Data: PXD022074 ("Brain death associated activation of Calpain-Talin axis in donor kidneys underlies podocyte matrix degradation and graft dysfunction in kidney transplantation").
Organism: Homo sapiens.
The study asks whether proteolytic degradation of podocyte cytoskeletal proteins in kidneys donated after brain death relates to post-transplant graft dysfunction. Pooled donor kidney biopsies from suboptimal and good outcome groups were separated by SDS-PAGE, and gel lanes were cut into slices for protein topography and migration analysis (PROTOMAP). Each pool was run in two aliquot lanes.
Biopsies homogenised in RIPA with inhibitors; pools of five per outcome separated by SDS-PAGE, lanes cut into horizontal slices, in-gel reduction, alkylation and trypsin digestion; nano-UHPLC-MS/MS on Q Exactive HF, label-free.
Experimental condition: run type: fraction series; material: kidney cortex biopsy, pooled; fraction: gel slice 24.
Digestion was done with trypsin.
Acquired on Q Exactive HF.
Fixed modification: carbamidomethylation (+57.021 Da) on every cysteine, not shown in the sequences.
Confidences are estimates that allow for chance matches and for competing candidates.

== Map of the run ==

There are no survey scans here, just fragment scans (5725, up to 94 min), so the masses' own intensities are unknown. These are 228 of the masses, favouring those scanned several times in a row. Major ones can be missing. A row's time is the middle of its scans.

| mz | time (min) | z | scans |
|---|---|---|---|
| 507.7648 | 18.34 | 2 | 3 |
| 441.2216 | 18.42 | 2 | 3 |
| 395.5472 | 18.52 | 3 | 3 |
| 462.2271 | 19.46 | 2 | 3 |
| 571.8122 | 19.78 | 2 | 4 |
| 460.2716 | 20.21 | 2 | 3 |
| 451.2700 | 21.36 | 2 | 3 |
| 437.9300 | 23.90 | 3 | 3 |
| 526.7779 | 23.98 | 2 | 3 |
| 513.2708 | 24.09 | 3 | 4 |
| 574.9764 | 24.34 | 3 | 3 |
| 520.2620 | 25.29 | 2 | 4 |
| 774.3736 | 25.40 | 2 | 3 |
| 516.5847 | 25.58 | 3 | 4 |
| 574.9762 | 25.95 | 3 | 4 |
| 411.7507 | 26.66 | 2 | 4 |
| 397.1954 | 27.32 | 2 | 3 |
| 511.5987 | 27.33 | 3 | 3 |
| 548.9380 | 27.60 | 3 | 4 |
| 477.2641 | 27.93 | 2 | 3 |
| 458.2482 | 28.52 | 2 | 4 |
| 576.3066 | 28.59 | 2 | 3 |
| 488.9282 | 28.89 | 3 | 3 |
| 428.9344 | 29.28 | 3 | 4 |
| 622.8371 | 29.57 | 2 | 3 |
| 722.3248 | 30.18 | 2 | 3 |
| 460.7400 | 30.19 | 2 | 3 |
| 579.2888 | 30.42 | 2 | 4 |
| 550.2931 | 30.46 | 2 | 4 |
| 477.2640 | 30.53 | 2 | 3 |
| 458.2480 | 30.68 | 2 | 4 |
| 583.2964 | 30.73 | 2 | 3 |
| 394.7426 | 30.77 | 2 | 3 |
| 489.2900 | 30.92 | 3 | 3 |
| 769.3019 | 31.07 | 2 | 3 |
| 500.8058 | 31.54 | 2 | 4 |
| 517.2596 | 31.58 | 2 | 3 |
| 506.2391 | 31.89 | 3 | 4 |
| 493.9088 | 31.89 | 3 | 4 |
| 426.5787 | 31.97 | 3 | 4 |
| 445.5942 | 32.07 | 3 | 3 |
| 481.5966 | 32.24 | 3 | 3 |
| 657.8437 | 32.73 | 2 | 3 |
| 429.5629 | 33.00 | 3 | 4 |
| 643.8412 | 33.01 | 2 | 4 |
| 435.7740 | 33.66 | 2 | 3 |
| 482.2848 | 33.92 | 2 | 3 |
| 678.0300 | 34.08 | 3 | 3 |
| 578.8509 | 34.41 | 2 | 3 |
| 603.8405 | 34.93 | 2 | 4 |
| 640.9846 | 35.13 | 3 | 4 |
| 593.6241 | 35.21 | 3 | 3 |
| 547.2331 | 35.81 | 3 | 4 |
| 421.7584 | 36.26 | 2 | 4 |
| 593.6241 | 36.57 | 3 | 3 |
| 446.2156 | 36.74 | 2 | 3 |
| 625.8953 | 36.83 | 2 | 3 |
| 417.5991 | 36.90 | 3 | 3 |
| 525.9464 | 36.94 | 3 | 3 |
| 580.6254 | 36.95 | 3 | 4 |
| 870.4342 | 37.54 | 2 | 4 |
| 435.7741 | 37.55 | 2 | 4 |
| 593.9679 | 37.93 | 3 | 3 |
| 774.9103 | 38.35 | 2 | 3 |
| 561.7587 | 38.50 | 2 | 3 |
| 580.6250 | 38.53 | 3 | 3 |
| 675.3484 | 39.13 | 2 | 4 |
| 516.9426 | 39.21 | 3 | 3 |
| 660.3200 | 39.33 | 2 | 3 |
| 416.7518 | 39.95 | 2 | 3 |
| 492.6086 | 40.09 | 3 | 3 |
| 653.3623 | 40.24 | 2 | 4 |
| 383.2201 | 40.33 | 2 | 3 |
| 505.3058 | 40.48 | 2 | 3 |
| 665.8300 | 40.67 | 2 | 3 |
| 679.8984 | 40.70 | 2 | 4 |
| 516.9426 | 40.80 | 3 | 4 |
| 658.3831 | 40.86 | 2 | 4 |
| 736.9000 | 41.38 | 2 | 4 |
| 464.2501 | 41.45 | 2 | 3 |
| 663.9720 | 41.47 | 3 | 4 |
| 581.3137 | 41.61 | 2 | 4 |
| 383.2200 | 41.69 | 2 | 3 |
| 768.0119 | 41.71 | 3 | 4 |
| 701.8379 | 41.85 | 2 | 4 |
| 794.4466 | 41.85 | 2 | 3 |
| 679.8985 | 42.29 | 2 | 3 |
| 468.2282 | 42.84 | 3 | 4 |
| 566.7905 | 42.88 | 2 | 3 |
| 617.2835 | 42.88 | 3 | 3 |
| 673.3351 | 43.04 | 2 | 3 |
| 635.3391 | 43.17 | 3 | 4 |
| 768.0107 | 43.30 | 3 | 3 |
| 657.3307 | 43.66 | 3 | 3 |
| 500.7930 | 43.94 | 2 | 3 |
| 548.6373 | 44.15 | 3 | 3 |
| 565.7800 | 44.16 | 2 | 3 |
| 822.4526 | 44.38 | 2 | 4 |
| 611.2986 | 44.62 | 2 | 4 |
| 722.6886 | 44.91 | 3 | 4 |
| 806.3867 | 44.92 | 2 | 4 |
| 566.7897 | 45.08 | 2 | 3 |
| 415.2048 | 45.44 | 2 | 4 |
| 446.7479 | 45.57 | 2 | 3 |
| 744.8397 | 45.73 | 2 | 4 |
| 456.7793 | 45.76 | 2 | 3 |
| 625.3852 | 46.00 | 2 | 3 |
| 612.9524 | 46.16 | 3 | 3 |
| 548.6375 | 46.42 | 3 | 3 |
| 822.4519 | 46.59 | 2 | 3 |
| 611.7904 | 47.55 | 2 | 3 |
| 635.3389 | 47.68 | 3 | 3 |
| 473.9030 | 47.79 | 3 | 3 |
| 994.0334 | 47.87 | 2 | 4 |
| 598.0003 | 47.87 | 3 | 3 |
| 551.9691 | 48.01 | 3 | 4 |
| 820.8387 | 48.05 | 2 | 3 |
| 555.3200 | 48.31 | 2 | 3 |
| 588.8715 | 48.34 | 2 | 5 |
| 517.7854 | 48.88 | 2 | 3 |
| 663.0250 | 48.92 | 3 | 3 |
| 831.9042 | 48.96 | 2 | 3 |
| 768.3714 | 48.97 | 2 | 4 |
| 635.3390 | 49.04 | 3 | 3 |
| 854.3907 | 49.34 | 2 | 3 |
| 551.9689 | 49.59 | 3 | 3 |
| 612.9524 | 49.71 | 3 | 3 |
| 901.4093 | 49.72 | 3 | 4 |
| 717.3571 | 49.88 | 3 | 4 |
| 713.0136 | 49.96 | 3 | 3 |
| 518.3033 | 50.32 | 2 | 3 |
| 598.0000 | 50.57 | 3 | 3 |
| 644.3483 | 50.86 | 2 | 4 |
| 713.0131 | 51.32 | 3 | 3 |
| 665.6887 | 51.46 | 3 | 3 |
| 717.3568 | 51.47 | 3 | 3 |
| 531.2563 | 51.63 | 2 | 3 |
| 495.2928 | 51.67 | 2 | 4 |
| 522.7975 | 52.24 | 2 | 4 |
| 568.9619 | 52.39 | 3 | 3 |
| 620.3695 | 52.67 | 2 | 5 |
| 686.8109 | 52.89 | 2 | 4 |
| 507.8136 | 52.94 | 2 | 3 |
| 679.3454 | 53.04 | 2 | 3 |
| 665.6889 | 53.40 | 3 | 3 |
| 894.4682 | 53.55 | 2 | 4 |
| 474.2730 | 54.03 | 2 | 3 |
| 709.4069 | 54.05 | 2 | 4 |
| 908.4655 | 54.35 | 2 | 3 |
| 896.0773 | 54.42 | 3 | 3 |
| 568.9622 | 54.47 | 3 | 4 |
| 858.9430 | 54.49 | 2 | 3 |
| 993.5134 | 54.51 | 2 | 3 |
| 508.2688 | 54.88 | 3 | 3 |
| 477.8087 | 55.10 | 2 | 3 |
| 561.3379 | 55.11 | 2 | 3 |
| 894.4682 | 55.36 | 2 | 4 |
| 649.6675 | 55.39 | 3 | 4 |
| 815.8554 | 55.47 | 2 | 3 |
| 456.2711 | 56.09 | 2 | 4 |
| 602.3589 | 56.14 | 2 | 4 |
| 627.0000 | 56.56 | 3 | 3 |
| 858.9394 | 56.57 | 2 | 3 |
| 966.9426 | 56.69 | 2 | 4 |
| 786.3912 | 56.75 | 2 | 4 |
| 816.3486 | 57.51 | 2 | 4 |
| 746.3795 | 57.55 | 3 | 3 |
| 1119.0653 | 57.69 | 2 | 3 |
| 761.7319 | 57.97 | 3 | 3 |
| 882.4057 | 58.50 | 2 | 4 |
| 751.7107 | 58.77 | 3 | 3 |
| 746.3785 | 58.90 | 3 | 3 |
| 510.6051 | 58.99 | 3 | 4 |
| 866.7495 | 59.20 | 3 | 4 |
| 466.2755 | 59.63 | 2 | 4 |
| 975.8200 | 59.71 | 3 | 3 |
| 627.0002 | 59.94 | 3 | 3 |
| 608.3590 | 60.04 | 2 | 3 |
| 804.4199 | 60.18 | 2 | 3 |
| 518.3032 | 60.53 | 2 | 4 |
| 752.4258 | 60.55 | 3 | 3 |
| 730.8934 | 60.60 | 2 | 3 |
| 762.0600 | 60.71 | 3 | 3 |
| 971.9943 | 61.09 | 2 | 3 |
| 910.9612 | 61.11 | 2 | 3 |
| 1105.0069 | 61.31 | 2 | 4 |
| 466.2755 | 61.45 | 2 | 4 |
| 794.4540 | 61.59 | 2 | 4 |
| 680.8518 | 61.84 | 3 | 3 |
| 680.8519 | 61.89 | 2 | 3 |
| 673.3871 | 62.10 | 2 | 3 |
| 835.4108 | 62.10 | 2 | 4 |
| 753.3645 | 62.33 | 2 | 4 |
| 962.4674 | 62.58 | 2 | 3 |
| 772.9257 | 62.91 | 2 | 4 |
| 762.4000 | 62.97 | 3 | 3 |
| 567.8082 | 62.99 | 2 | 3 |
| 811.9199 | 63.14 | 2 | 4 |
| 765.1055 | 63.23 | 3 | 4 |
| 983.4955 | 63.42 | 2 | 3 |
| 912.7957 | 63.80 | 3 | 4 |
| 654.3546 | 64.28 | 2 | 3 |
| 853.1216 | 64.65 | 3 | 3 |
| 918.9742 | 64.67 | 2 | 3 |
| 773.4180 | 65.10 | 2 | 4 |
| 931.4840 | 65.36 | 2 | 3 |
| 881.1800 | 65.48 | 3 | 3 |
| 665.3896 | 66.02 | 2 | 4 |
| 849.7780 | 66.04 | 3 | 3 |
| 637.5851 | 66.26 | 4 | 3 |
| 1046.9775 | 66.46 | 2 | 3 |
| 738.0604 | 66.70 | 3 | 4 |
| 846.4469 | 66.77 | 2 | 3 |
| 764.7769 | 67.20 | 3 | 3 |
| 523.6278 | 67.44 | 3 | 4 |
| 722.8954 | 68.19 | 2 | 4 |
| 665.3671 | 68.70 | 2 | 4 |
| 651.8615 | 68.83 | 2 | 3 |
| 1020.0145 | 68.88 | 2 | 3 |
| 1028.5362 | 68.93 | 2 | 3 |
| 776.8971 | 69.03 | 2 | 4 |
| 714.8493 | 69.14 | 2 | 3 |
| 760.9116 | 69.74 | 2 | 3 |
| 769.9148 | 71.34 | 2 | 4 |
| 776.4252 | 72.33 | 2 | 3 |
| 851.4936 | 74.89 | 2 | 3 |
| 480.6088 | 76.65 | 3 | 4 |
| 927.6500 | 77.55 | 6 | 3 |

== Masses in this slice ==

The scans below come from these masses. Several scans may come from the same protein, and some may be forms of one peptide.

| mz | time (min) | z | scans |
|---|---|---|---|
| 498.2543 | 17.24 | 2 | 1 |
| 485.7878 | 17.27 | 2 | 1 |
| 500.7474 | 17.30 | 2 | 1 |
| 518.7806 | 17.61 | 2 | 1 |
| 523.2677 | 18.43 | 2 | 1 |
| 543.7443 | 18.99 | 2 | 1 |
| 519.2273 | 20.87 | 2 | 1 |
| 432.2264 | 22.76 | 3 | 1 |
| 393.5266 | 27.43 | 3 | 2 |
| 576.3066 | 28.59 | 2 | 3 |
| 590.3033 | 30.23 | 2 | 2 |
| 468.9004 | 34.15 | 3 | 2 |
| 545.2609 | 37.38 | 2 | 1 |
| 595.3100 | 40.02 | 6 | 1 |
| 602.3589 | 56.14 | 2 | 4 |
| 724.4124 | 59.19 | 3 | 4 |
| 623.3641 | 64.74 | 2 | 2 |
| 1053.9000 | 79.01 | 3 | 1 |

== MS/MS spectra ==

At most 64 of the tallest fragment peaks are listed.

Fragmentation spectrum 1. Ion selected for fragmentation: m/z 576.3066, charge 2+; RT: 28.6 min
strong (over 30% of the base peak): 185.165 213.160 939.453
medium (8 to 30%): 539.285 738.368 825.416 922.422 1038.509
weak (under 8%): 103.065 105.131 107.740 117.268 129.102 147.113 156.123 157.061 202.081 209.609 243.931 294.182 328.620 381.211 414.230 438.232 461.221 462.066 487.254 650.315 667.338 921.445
Plausible peptides: {"IVNSAQTGSFK": "secure, 99%"}
From: ATP synthase F(0) complex subunit g, mitochondrial (ATP5MG, O75964)
Ions assigned:
* 129.102 = y1-H2O
* 147.113 = y1
* 185.165 = a2
* 202.081 = int(NS)
* 213.160 = b2
* 294.182 = y2
* 381.211 = y3
* 414.230 = b4
* 438.232 = y4
* 461.221 = y9-H2O 2+
* 539.285 = y5
* 650.315 = y6-NH3
* 667.338 = y6
* 738.368 = y7
* 825.416 = y8
* 921.445 = y9-H2O
* 922.422 = y9-NH3
* 939.453 = y9
* 1038.509 = y10

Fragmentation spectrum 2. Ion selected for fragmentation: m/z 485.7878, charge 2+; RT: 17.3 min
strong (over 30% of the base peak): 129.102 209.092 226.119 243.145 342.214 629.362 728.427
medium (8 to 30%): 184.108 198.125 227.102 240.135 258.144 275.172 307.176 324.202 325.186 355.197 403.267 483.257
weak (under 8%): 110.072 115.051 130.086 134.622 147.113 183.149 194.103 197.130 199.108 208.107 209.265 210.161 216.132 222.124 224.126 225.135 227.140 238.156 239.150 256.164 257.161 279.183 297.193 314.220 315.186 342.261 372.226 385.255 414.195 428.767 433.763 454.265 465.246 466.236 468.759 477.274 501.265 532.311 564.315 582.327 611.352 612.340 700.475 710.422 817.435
Plausible peptides: {"NKVPEKQK": "secure, 99%"}
From: Cytochrome c oxidase subunit 7A2, mitochondrial (COX7A2, P14406) (or a close relative)
Ions assigned:
* 129.102 = y1-H2O
* 130.086 = y1-NH3
* 147.113 = y1
* 197.130 = int(VP)
* 199.108 = int(PE-CO)
* 209.092 = int(PE-H2O)
* 225.135 = b2-H2O
* 226.119 = b2-NH3
* 227.102 = int(PE)
* 243.145 = b2
* 257.161 = y2-H2O
* 258.144 = y2-NH3
* 275.172 = y2
* 314.220 = a3
* 315.186 = y5 2+
* 324.202 = b3-H2O
* 325.186 = b3-NH3
* 342.214 = b3
* 355.197 = int(PEK)
* 385.255 = y3-H2O
* 403.267 = y3
* 428.767 = y7 2+
* 454.265 = int(KVPE)
* 477.274 = prec-NH3 2+
* 483.257 = int(PEKQ)
* 532.311 = y4
* 611.352 = y5-H2O
* 612.340 = y5-NH3
* 629.362 = y5
* 710.422 = y6-H2O
* 728.427 = y6

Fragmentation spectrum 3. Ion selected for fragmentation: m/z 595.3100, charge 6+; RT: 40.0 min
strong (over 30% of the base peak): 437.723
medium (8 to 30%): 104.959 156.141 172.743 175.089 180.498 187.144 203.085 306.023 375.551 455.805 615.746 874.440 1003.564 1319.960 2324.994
Plausible peptides: unknown

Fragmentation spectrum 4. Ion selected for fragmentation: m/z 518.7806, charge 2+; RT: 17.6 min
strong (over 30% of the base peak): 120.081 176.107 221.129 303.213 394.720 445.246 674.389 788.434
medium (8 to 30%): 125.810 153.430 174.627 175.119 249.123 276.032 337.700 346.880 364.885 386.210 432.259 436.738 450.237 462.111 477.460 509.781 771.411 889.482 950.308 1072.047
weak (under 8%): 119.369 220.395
Plausible peptides: {"FTNGGKEKR": "secure, 99%"}
From: NADH dehydrogenase [ubiquinone] 1 alpha subcomplex subunit 1 (NDUFA1, O15239)
Ions assigned:
* 120.081 = imm F
* 175.119 = y1
* 221.129 = a2
* 249.123 = b2
* 303.213 = y2
* 337.700 = y6 2+
* 386.210 = y7-NH3 2+
* 394.720 = y7 2+
* 432.259 = y3
* 436.738 = y8-NH3 2+
* 445.246 = y8 2+
* 509.781 = prec-H2O 2+
* 674.389 = y6
* 771.411 = y7-NH3
* 788.434 = y7
* 889.482 = y8

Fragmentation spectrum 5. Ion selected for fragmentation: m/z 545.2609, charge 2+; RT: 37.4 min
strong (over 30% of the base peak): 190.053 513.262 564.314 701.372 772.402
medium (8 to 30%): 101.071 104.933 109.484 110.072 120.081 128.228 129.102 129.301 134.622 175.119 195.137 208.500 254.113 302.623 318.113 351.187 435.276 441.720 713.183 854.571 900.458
Plausible peptides: {"[+42.0106]-M[+15.9949]QAHELFR": "secure, 99%"}
From: Long-chain-fatty-acid--CoA ligase 1 (ACSL1, P33121)
Ions assigned:
* 101.071 = imm Q
* 110.072 = imm H
* 120.081 = imm F
* 175.119 = y1
* 190.053 = b1
* 254.113 = b2-CH4SO
* 318.113 = b2
* 351.187 = y5 2+
* 435.276 = y3
* 513.262 = prec-CH4SO 2+
* 564.314 = y4
* 701.372 = y5
* 772.402 = y6
* 900.458 = y7

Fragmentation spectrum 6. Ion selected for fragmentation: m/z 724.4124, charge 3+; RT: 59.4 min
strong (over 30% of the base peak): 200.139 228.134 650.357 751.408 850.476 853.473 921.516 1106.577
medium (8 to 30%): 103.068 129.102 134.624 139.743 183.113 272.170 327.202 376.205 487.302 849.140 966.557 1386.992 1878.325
Plausible peptides: {"NLVEKTPALVNAAVTYSKPR": "secure, 99%"}
From: ATP synthase F(0) complex subunit g, mitochondrial (ATP5MG, O75964)
Ions assigned:
* 200.139 = a2
* 228.134 = b2
* 272.170 = y2
* 327.202 = b3
* 376.205 = y6 2+
* 487.302 = y4
* 650.357 = y5
* 751.408 = y6
* 850.476 = y7
* 853.473 = b8
* 921.516 = y8
* 966.557 = b9
* 1106.577 = y10

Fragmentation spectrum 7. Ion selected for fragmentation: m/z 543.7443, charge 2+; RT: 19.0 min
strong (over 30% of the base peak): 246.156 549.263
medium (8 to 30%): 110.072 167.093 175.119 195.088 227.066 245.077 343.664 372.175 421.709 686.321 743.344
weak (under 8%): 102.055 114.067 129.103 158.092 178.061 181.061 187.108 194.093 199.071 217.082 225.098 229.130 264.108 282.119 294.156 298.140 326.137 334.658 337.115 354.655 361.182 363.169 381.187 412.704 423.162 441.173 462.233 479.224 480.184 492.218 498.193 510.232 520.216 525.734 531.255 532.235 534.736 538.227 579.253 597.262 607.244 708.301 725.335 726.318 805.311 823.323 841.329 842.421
Plausible peptides: {"EDVGHSTDAR": "secure, 99%"}
From: Cytochrome b5 (CYB5A, P00167)
Ions assigned:
* 102.055 = a1
* 110.072 = imm H
* 158.092 = y1-NH3
* 167.093 = int(GH-CO)
* 175.119 = y1
* 195.088 = int(GH)
* 217.082 = a2
* 225.098 = int(HS)
* 227.066 = b2-H2O
* 229.130 = y2-NH3
* 245.077 = b2
* 246.156 = y2
* 264.108 = int(GHS-H2O)
* 282.119 = int(GHS)
* 294.156 = int(VGH)
* 326.137 = b3-H2O
* 334.658 = y6-H2O 2+
* 343.664 = y6 2+
* 361.182 = y3
* 363.169 = y7-H2O 2+
* 372.175 = y7 2+
* 381.187 = int(VGHS)
* 412.704 = y8-H2O 2+
* 421.709 = y8 2+
* 441.173 = int(HSTD)
* 462.233 = y4
* 479.224 = y9 2+
* 510.232 = a5
* 520.216 = b5-H2O
* 531.255 = y5-H2O
* 532.235 = y5-NH3
* 534.736 = prec-H2O 2+
* 538.227 = b5
* 549.263 = y5
* 607.244 = b6-H2O
* 686.321 = y6
* 708.301 = b7-H2O
* 725.335 = y7-H2O
* 743.344 = y7
* 823.323 = b8-H2O
* 841.329 = b8

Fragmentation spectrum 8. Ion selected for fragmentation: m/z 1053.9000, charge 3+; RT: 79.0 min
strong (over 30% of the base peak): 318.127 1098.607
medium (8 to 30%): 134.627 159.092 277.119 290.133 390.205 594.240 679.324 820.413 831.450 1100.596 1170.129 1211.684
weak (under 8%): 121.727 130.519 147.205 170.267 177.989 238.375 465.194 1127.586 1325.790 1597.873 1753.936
Plausible peptides: {"MWFEILPGLSVMGVCLLIPGLATAYIHR selected as M+2": "probable, 90%"}
From: NADH dehydrogenase [ubiquinone] 1 alpha subcomplex subunit 1 (NDUFA1, O15239)
Ions assigned:
* 159.092 = imm W
* 277.119 = int(FE)
* 290.133 = a2
* 318.127 = b2
* 390.205 = int(FEI)
* 465.194 = b3
* 594.240 = b4
* 820.413 = b6
* 831.450 = y7
* 1098.607 = y10
* 1211.684 = y11
* 1597.873 = y14

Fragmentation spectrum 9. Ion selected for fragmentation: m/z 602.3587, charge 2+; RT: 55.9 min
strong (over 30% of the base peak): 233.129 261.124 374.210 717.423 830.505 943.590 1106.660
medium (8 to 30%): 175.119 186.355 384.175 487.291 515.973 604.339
Plausible peptides: {"PYLLISTQIR": "secure, 99%"}
From: GTP cyclohydrolase 1 feedback regulatory protein (GCHFR, P30047)
Ions assigned:
* 175.119 = y1
* 233.129 = a2
* 261.124 = b2
* 374.210 = b3
* 487.291 = b4
* 604.339 = y5
* 717.423 = y6
* 830.505 = y7
* 943.590 = y8
* 1106.660 = y9

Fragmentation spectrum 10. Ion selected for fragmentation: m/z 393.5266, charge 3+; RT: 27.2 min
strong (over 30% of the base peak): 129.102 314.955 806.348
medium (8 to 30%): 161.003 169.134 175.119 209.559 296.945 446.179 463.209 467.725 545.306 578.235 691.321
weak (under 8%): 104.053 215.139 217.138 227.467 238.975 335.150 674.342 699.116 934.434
Plausible peptides: {"IMKDLDQCR": "secure, 99%"}
From: Protein S100-A10 (S100A10, P60903)
Ions assigned:
* 104.053 = imm M
* 175.119 = y1
* 217.138 = a2
* 335.150 = y2
* 446.179 = y3-NH3
* 463.209 = y3
* 467.725 = y7 2+
* 578.235 = y4
* 691.321 = y5
* 806.348 = y6
* 934.434 = y7

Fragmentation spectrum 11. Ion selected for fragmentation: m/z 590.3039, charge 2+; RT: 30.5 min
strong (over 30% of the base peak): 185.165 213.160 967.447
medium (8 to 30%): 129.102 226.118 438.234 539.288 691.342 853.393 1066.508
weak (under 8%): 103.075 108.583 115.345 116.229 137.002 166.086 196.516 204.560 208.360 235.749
Relative to scan 1, this peptide measures about 27.99 Da heavier. Shared peaks include that scan's b2, y4 and y5. Shifted by that mass: scan 1's y8 to 853.393, y9 to 967.447, y10 to 1066.508.
Plausible peptides: {"IVNS[+27.9949]AQTGSFK": "favoured, 80%", "none of these": "outside chance, 20%"}
From: ATP synthase F(0) complex subunit g, mitochondrial (ATP5MG, O75964), if the peptide is right
Ions assigned:
* 129.102 = y1-H2O
* 185.165 = a2
* 213.160 = b2
* 438.234 = y4
* 539.288 = y5
* 853.393 = y8
* 967.447 = y9
* 1066.508 = y10

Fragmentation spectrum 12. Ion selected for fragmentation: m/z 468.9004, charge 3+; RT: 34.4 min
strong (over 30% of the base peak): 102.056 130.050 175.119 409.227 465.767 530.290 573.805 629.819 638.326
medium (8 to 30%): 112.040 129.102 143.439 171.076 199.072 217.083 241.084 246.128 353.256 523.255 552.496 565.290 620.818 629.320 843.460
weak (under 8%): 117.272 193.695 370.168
Plausible peptides: {"[+42.0106]-SESELGRKWDR": "secure, 99%"}
From: MICOS complex subunit MIC10 (MICOS10, Q5TGZ0)
Ions assigned:
* 102.056 = a1
* 130.050 = b1
* 175.119 = y1
* 199.072 = int(ES-H2O)
* 217.083 = int(ES)
* 241.084 = b2-H2O
* 409.227 = y6 2+
* 465.767 = y7 2+
* 530.290 = y8 2+
* 565.290 = y9-NH3 2+
* 573.805 = y9 2+
* 629.320 = y10-H2O 2+
* 629.819 = y10-NH3 2+
* 638.326 = y10 2+

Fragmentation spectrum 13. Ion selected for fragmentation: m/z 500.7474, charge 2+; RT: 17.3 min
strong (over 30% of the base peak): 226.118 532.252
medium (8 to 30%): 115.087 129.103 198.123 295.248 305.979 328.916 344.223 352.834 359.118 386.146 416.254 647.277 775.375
Plausible peptides: {"PQKDPCQK": "probable, 90%"}
From: Cx9C motif-containing protein 4 (CMC4, P56277)
Ions assigned:
* 129.103 = y1-H2O
* 198.123 = a2
* 226.118 = b2
* 386.146 = int(PCQ)
* 532.252 = y4
* 647.277 = y5
* 775.375 = y6

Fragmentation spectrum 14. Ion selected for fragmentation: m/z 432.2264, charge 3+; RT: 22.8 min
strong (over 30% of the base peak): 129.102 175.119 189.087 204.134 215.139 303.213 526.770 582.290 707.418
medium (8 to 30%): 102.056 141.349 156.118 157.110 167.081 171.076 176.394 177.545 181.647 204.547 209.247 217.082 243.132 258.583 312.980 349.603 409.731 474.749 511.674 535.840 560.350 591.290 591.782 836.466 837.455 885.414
Plausible peptides: {"IESEEFKEKR": "secure, 99%"}
From: BolA-like protein 3 (BOLA3, Q53S33)
Ions assigned:
* 102.056 = imm E
* 175.119 = y1
* 189.087 = int(ES-CO)
* 215.139 = a2
* 217.082 = int(ES)
* 243.132 = b2
* 303.213 = y2
* 409.731 = y6-H2O 2+
* 526.770 = y8 2+
* 560.350 = y4
* 582.290 = y9-H2O 2+
* 591.290 = y9 2+
* 707.418 = y5
* 836.466 = y6

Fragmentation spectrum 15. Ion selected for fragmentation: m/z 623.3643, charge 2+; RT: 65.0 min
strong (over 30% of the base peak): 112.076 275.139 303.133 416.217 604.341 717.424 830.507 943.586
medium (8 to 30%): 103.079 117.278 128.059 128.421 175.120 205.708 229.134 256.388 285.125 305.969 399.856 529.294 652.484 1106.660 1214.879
Compared with scan 9, this peptide measures about 42.01 Da heavier. Shared peaks include that scan's y1, y5, y6, y7, y8 and y9. Moved by the same mass: that scan's b2 to 303.133, b3 to 416.217, b4 to 529.294.
Plausible peptides: {"[+42.0106]-PYLLISTQIR": "secure, 99%"}
From: GTP cyclohydrolase 1 feedback regulatory protein (GCHFR, P30047)
Ions assigned:
* 112.076 = a1
* 175.120 = y1
* 275.139 = a2
* 285.125 = b2-H2O
* 303.133 = b2
* 416.217 = b3
* 529.294 = b4
* 604.341 = y5
* 717.424 = y6
* 830.507 = y7
* 943.586 = y8
* 1106.660 = y9

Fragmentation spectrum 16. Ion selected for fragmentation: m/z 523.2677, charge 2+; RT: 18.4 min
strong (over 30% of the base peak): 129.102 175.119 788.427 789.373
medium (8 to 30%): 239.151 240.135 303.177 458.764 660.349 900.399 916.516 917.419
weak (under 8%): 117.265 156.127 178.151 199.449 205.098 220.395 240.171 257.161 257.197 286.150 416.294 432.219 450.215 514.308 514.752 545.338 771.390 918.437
Plausible peptides: {"KQEEVEQR": "secure, 99%"}
From: Protein preY, mitochondrial (PYURF, Q96I23)
Ions assigned:
* 175.119 = y1
* 239.151 = b2-H2O
* 240.135 = b2-NH3
* 257.161 = b2
* 286.150 = y2-NH3
* 303.177 = y2
* 432.219 = y3
* 450.215 = y7-H2O 2+
* 514.752 = prec-NH3 2+
* 789.373 = y6
* 900.399 = y7-NH3

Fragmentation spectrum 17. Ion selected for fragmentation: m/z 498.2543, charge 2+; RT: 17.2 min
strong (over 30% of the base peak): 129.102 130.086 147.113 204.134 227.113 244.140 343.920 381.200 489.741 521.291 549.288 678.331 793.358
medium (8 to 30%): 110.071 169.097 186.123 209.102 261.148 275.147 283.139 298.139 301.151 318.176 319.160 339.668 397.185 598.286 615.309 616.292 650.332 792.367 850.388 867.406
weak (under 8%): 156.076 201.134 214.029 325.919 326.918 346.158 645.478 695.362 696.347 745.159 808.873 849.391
Plausible peptides: {"SRHPAENGK": "secure, 99%"}
From: Beta-2-microglobulin (B2M, P61769)
Ions assigned:
* 110.071 = imm H
* 129.102 = y1-H2O
* 130.086 = y1-NH3
* 147.113 = y1
* 169.097 = int(PA)
* 186.123 = y2-H2O
* 204.134 = y2
* 227.113 = b2-NH3
* 244.140 = b2
* 275.147 = b5 2+
* 298.139 = int(PAE)
* 301.151 = y3-NH3
* 318.176 = y3
* 339.668 = b6 2+
* 381.200 = b3
* 489.741 = prec-NH3 2+
* 521.291 = a5
* 549.288 = b5
* 598.286 = y6-NH3
* 615.309 = y6
* 650.332 = a6
* 678.331 = b6
* 792.367 = b7
* 849.391 = b8

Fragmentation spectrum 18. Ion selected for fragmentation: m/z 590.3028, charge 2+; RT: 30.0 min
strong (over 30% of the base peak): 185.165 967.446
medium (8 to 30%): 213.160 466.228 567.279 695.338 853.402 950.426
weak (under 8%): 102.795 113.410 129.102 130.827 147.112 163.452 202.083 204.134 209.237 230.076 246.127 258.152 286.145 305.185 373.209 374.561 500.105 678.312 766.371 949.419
Compared with scan 1, the neutral mass is about 27.99 Da heavier. Shared peaks include that scan's b2 and y1. Moved by the same mass: scan 1's y4 to 466.228, y5 to 567.279, y6 to 695.338, y7 to 766.371, y8 to 853.402.
Plausible peptides: {"IVNSAQTGS[+27.9949]FK": "probable, 85%", "none of these": "outside chance, 15%"}
From: ATP synthase F(0) complex subunit g, mitochondrial (ATP5MG, O75964)
Ions assigned:
* 129.102 = y1-H2O
* 147.112 = y1
* 185.165 = a2
* 202.083 = int(NS)
* 213.160 = b2
* 466.228 = y4
* 567.279 = y5
* 678.312 = y6-NH3
* 695.338 = y6
* 766.371 = y7
* 853.402 = y8
* 950.426 = y9-NH3
* 967.446 = y9

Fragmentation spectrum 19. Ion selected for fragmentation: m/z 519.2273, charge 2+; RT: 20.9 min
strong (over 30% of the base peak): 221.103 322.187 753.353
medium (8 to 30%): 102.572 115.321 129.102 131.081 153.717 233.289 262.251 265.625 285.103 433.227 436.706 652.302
Plausible peptides: {"M[+15.9949]HTSQDFR": "probable, 90%"}
From: Protein CEBPZOS (CEBPZOS, A8MTT3)
Ions assigned:
* 221.103 = b2-CH4SO
* 285.103 = b2
* 322.187 = y2
* 436.706 = y7-H2O 2+
* 652.302 = y5
* 753.353 = y6

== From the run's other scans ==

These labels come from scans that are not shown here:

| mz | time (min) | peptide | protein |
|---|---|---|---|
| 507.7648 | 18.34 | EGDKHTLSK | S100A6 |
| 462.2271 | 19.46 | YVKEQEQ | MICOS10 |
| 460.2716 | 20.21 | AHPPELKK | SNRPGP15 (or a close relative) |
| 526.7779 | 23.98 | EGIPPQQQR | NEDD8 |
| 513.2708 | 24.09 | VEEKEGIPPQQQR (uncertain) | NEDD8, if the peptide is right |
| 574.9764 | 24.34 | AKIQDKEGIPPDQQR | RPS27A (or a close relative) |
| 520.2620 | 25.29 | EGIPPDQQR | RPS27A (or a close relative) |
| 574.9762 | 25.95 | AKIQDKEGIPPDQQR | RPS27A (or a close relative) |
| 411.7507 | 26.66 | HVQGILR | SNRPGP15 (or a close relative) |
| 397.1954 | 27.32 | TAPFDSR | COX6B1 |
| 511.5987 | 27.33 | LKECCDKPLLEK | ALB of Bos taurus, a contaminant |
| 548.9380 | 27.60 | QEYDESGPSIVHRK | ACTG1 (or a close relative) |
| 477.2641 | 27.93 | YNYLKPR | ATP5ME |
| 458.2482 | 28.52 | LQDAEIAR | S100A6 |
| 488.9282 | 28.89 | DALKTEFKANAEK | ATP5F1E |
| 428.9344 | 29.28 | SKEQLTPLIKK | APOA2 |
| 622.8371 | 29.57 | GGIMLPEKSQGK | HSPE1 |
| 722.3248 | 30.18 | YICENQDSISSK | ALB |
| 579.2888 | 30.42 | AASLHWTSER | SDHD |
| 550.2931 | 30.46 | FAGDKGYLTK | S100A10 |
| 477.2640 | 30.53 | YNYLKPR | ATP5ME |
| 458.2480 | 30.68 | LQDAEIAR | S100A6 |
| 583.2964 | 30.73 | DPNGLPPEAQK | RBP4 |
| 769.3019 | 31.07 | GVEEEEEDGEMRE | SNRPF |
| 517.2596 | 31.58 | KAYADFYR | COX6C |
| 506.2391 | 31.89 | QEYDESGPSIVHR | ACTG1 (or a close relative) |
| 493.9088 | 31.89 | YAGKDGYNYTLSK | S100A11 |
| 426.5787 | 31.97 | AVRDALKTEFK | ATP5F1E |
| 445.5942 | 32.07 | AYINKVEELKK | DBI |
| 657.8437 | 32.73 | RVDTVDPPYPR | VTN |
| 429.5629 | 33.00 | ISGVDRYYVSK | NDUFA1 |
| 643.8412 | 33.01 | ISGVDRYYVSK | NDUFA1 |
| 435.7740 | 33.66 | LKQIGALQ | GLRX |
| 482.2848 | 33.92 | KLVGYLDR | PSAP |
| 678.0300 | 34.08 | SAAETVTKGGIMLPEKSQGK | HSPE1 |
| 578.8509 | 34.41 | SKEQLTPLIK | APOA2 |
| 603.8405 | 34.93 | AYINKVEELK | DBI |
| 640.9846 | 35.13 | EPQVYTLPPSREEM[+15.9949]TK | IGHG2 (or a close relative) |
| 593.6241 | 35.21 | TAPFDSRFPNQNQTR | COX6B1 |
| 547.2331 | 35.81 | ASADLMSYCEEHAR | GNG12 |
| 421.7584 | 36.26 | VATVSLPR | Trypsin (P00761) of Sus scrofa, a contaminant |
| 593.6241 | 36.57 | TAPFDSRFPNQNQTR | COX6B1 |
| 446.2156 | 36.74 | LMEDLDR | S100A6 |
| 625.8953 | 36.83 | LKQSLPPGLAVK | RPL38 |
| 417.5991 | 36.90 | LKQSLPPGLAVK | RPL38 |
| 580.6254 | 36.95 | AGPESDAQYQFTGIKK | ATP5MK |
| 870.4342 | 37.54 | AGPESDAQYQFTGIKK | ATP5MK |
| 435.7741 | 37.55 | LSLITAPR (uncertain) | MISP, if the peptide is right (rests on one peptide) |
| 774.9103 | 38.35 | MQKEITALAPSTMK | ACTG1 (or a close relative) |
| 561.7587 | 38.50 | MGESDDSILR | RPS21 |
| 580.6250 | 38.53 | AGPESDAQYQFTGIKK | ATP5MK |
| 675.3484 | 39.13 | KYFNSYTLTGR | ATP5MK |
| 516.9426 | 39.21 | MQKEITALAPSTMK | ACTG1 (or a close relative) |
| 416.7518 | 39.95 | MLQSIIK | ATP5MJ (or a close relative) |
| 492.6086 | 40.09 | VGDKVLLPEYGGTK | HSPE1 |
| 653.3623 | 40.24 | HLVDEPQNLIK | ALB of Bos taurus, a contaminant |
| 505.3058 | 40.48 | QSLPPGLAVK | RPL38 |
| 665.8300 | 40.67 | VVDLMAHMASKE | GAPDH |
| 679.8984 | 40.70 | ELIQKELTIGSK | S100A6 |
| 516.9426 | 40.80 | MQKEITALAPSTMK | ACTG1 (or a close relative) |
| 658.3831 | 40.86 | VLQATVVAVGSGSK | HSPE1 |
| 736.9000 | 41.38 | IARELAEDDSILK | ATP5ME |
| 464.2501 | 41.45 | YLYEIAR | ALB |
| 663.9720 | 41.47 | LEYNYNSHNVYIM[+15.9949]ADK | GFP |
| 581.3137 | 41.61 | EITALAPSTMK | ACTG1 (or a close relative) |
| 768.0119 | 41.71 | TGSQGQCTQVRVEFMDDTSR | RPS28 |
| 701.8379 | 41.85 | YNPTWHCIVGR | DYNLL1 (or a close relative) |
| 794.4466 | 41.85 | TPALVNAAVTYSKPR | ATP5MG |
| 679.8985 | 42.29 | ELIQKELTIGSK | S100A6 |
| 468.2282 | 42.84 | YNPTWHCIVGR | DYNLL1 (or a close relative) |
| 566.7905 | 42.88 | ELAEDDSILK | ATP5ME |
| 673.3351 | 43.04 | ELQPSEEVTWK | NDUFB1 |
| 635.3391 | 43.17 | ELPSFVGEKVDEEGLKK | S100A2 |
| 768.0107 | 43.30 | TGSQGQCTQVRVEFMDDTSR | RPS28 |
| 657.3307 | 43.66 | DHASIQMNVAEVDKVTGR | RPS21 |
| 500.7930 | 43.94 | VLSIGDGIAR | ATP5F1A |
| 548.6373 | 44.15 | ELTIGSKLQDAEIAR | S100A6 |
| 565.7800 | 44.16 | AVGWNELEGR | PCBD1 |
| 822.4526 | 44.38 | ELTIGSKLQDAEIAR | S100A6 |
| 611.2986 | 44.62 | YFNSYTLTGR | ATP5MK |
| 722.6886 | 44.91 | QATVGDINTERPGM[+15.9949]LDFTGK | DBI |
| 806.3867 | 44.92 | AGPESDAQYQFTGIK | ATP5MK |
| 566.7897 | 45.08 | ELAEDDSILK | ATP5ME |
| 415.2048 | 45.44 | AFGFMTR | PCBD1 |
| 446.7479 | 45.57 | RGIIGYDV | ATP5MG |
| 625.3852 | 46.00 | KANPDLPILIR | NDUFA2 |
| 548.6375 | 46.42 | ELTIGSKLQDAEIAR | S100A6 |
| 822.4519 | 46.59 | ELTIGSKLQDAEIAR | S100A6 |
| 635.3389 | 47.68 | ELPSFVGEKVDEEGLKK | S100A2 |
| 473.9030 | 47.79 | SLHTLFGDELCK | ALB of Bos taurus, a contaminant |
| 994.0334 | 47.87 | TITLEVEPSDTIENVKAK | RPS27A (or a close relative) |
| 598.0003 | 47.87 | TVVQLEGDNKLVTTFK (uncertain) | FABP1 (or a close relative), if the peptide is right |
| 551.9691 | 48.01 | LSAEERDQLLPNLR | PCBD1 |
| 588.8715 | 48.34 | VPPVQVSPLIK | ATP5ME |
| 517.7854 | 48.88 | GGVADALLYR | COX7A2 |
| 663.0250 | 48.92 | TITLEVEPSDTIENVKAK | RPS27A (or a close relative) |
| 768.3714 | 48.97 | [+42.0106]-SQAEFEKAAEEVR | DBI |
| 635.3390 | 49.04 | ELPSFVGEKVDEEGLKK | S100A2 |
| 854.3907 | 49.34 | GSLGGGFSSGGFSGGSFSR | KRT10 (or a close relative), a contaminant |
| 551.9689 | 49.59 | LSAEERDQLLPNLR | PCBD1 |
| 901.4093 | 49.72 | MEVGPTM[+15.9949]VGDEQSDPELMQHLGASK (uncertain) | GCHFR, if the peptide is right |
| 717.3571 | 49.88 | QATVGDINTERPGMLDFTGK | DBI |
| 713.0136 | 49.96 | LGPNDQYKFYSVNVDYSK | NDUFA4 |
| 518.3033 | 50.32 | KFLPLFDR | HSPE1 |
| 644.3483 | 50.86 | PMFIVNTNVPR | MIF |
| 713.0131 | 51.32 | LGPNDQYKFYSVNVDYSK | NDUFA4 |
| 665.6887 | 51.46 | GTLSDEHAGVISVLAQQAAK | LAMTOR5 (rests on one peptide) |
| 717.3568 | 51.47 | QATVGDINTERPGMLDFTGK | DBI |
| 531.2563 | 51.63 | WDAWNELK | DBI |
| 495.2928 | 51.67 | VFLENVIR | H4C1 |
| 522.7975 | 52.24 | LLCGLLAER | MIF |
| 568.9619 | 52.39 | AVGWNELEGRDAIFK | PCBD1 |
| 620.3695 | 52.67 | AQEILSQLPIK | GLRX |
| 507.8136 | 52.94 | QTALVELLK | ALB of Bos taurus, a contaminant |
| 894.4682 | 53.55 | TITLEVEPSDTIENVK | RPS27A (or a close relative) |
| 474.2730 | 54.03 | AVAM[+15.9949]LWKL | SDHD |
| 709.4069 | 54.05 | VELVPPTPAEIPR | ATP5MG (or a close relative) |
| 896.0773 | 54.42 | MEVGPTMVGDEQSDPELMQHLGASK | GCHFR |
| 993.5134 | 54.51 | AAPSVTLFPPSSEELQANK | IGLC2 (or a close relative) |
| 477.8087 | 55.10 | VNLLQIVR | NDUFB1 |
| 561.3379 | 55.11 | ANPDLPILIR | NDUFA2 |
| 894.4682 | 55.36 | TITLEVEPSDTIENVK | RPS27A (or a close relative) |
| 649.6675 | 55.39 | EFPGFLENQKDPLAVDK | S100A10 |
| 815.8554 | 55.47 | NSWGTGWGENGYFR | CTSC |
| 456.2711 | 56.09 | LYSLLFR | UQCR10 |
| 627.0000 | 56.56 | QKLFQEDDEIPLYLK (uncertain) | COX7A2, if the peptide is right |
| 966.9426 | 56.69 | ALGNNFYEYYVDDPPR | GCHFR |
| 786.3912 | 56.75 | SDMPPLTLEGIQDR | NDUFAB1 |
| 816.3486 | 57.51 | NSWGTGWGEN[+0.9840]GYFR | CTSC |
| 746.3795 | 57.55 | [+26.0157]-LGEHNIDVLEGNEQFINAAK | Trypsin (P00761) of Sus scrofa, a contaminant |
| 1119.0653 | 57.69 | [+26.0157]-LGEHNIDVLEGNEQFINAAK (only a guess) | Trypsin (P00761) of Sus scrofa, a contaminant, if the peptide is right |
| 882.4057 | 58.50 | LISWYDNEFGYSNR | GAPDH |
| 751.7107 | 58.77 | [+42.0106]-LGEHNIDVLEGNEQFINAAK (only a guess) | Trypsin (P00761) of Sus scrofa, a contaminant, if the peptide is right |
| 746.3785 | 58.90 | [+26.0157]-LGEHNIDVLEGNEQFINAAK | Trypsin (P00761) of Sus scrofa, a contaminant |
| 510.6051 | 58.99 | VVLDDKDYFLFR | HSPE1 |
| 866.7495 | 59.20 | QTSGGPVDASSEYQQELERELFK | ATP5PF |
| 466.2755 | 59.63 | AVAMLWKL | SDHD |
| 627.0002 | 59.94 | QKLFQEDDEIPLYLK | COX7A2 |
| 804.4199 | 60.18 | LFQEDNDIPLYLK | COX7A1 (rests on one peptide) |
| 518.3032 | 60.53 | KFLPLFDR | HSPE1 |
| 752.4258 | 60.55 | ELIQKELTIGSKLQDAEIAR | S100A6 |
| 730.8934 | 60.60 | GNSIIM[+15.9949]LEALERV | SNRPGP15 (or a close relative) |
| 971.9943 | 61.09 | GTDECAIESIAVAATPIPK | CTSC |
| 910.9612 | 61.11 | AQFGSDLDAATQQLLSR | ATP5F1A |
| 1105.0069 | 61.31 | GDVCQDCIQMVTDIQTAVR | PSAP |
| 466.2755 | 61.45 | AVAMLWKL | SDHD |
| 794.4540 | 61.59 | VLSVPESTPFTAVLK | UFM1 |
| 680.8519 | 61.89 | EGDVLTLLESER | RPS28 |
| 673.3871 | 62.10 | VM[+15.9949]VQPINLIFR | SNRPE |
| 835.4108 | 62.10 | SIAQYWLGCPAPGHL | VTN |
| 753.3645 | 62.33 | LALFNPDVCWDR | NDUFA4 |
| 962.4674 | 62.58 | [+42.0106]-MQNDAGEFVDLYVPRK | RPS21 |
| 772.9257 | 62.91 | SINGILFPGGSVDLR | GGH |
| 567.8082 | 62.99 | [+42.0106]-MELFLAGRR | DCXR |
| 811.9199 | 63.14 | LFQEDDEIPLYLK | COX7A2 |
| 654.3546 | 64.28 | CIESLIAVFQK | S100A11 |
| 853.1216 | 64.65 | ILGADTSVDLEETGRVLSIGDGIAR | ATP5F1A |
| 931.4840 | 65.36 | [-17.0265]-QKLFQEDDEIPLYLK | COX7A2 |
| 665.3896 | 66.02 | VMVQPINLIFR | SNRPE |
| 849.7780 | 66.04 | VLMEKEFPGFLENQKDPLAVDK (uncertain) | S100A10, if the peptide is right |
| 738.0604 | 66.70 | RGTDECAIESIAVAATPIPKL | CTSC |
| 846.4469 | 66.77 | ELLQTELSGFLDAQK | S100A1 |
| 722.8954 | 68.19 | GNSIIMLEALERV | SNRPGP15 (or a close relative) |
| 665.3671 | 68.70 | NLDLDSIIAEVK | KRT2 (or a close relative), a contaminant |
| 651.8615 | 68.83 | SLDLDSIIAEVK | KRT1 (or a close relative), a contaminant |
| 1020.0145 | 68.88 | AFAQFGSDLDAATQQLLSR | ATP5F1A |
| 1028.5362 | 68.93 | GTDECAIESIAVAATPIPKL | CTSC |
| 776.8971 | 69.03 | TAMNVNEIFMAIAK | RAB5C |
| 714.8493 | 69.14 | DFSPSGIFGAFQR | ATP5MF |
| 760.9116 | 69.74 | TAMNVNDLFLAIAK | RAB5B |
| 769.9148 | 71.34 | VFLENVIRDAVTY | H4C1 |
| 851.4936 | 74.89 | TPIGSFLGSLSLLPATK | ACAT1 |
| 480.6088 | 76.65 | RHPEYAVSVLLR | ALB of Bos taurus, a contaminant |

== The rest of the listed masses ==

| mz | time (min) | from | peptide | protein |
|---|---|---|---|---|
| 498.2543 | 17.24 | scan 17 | SRHPAENGK | B2M |
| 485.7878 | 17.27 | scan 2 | NKVPEKQK | COX7A2 (or a close relative) |
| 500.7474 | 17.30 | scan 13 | PQKDPCQK | CMC4 |
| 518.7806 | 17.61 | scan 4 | FTNGGKEKR | NDUFA1 |
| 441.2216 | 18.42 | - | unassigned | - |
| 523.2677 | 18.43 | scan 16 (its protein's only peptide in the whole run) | KQEEVEQR | PYURF (rests on one peptide) |
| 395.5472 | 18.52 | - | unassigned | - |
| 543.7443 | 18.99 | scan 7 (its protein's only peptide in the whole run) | EDVGHSTDAR | CYB5A (rests on one peptide) |
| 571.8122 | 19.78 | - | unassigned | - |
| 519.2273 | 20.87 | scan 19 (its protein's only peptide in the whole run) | M[+15.9949]HTSQDFR | CEBPZOS (rests on one peptide) |
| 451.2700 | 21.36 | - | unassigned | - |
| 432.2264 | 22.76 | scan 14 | IESEEFKEKR | BOLA3 |
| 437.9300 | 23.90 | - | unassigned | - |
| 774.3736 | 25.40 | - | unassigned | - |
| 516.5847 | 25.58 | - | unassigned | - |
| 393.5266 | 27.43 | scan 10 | IMKDLDQCR | S100A10 |
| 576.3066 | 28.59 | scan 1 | IVNSAQTGSFK | ATP5MG |
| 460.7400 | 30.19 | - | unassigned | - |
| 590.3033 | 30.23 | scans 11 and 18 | IVNSAQTGS[+27.9949]FK | ATP5MG |
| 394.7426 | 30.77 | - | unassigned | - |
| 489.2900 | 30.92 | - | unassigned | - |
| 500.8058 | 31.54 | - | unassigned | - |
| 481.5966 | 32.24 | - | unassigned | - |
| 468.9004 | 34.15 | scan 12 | [+42.0106]-SESELGRKWDR | MICOS10 |
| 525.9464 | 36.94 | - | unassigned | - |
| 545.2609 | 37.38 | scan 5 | [+42.0106]-M[+15.9949]QAHELFR | ACSL1 |
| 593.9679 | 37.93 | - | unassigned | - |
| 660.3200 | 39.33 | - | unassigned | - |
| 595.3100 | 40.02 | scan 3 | unassigned | - |
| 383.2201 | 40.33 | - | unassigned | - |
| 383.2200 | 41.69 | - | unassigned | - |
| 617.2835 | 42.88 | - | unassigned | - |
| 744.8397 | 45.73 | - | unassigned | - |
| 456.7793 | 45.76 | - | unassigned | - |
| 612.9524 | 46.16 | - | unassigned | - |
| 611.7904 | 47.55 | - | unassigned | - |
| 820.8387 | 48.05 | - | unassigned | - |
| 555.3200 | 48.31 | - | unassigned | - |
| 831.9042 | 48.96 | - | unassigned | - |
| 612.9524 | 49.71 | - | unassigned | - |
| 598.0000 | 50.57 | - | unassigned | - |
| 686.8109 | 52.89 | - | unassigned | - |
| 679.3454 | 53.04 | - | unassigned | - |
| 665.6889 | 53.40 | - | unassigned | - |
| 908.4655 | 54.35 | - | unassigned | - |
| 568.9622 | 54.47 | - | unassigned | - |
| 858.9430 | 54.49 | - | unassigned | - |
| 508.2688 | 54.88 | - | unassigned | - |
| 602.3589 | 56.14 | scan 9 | PYLLISTQIR | GCHFR |
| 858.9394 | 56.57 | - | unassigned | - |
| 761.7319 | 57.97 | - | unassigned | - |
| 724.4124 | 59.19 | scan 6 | NLVEKTPALVNAAVTYSKPR | ATP5MG |
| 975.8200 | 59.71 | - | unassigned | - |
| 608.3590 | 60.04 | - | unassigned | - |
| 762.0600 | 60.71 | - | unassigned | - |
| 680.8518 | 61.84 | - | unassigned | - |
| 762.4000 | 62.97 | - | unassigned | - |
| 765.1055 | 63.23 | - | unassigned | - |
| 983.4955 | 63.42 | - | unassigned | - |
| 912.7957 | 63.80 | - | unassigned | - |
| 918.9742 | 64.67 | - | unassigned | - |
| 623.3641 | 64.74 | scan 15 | [+42.0106]-PYLLISTQIR | GCHFR |
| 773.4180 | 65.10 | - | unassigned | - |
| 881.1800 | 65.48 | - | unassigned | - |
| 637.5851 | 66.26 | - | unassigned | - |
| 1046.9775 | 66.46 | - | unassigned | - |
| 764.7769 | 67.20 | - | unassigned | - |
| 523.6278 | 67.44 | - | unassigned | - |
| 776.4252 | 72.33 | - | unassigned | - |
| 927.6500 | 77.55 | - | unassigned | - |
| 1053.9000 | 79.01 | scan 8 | MWFEILPGLSVMGVCLLIPGLATAYIHR selected as M+2 | NDUFA1 |

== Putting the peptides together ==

- Scans 1, 6 and 18: 2 peptides of ATP synthase F(0) complex subunit g, mitochondrial (ATP5MG, O75964). These scans cover residues 7-26 and 56-66 of its 103 residues. Scan 11 may belong here too.
- Scans 4 and 8: 2 peptides of NADH dehydrogenase [ubiquinone] 1 alpha subcomplex subunit 1 (NDUFA1, O15239). These scans cover residues 1-37 of its 70 residues.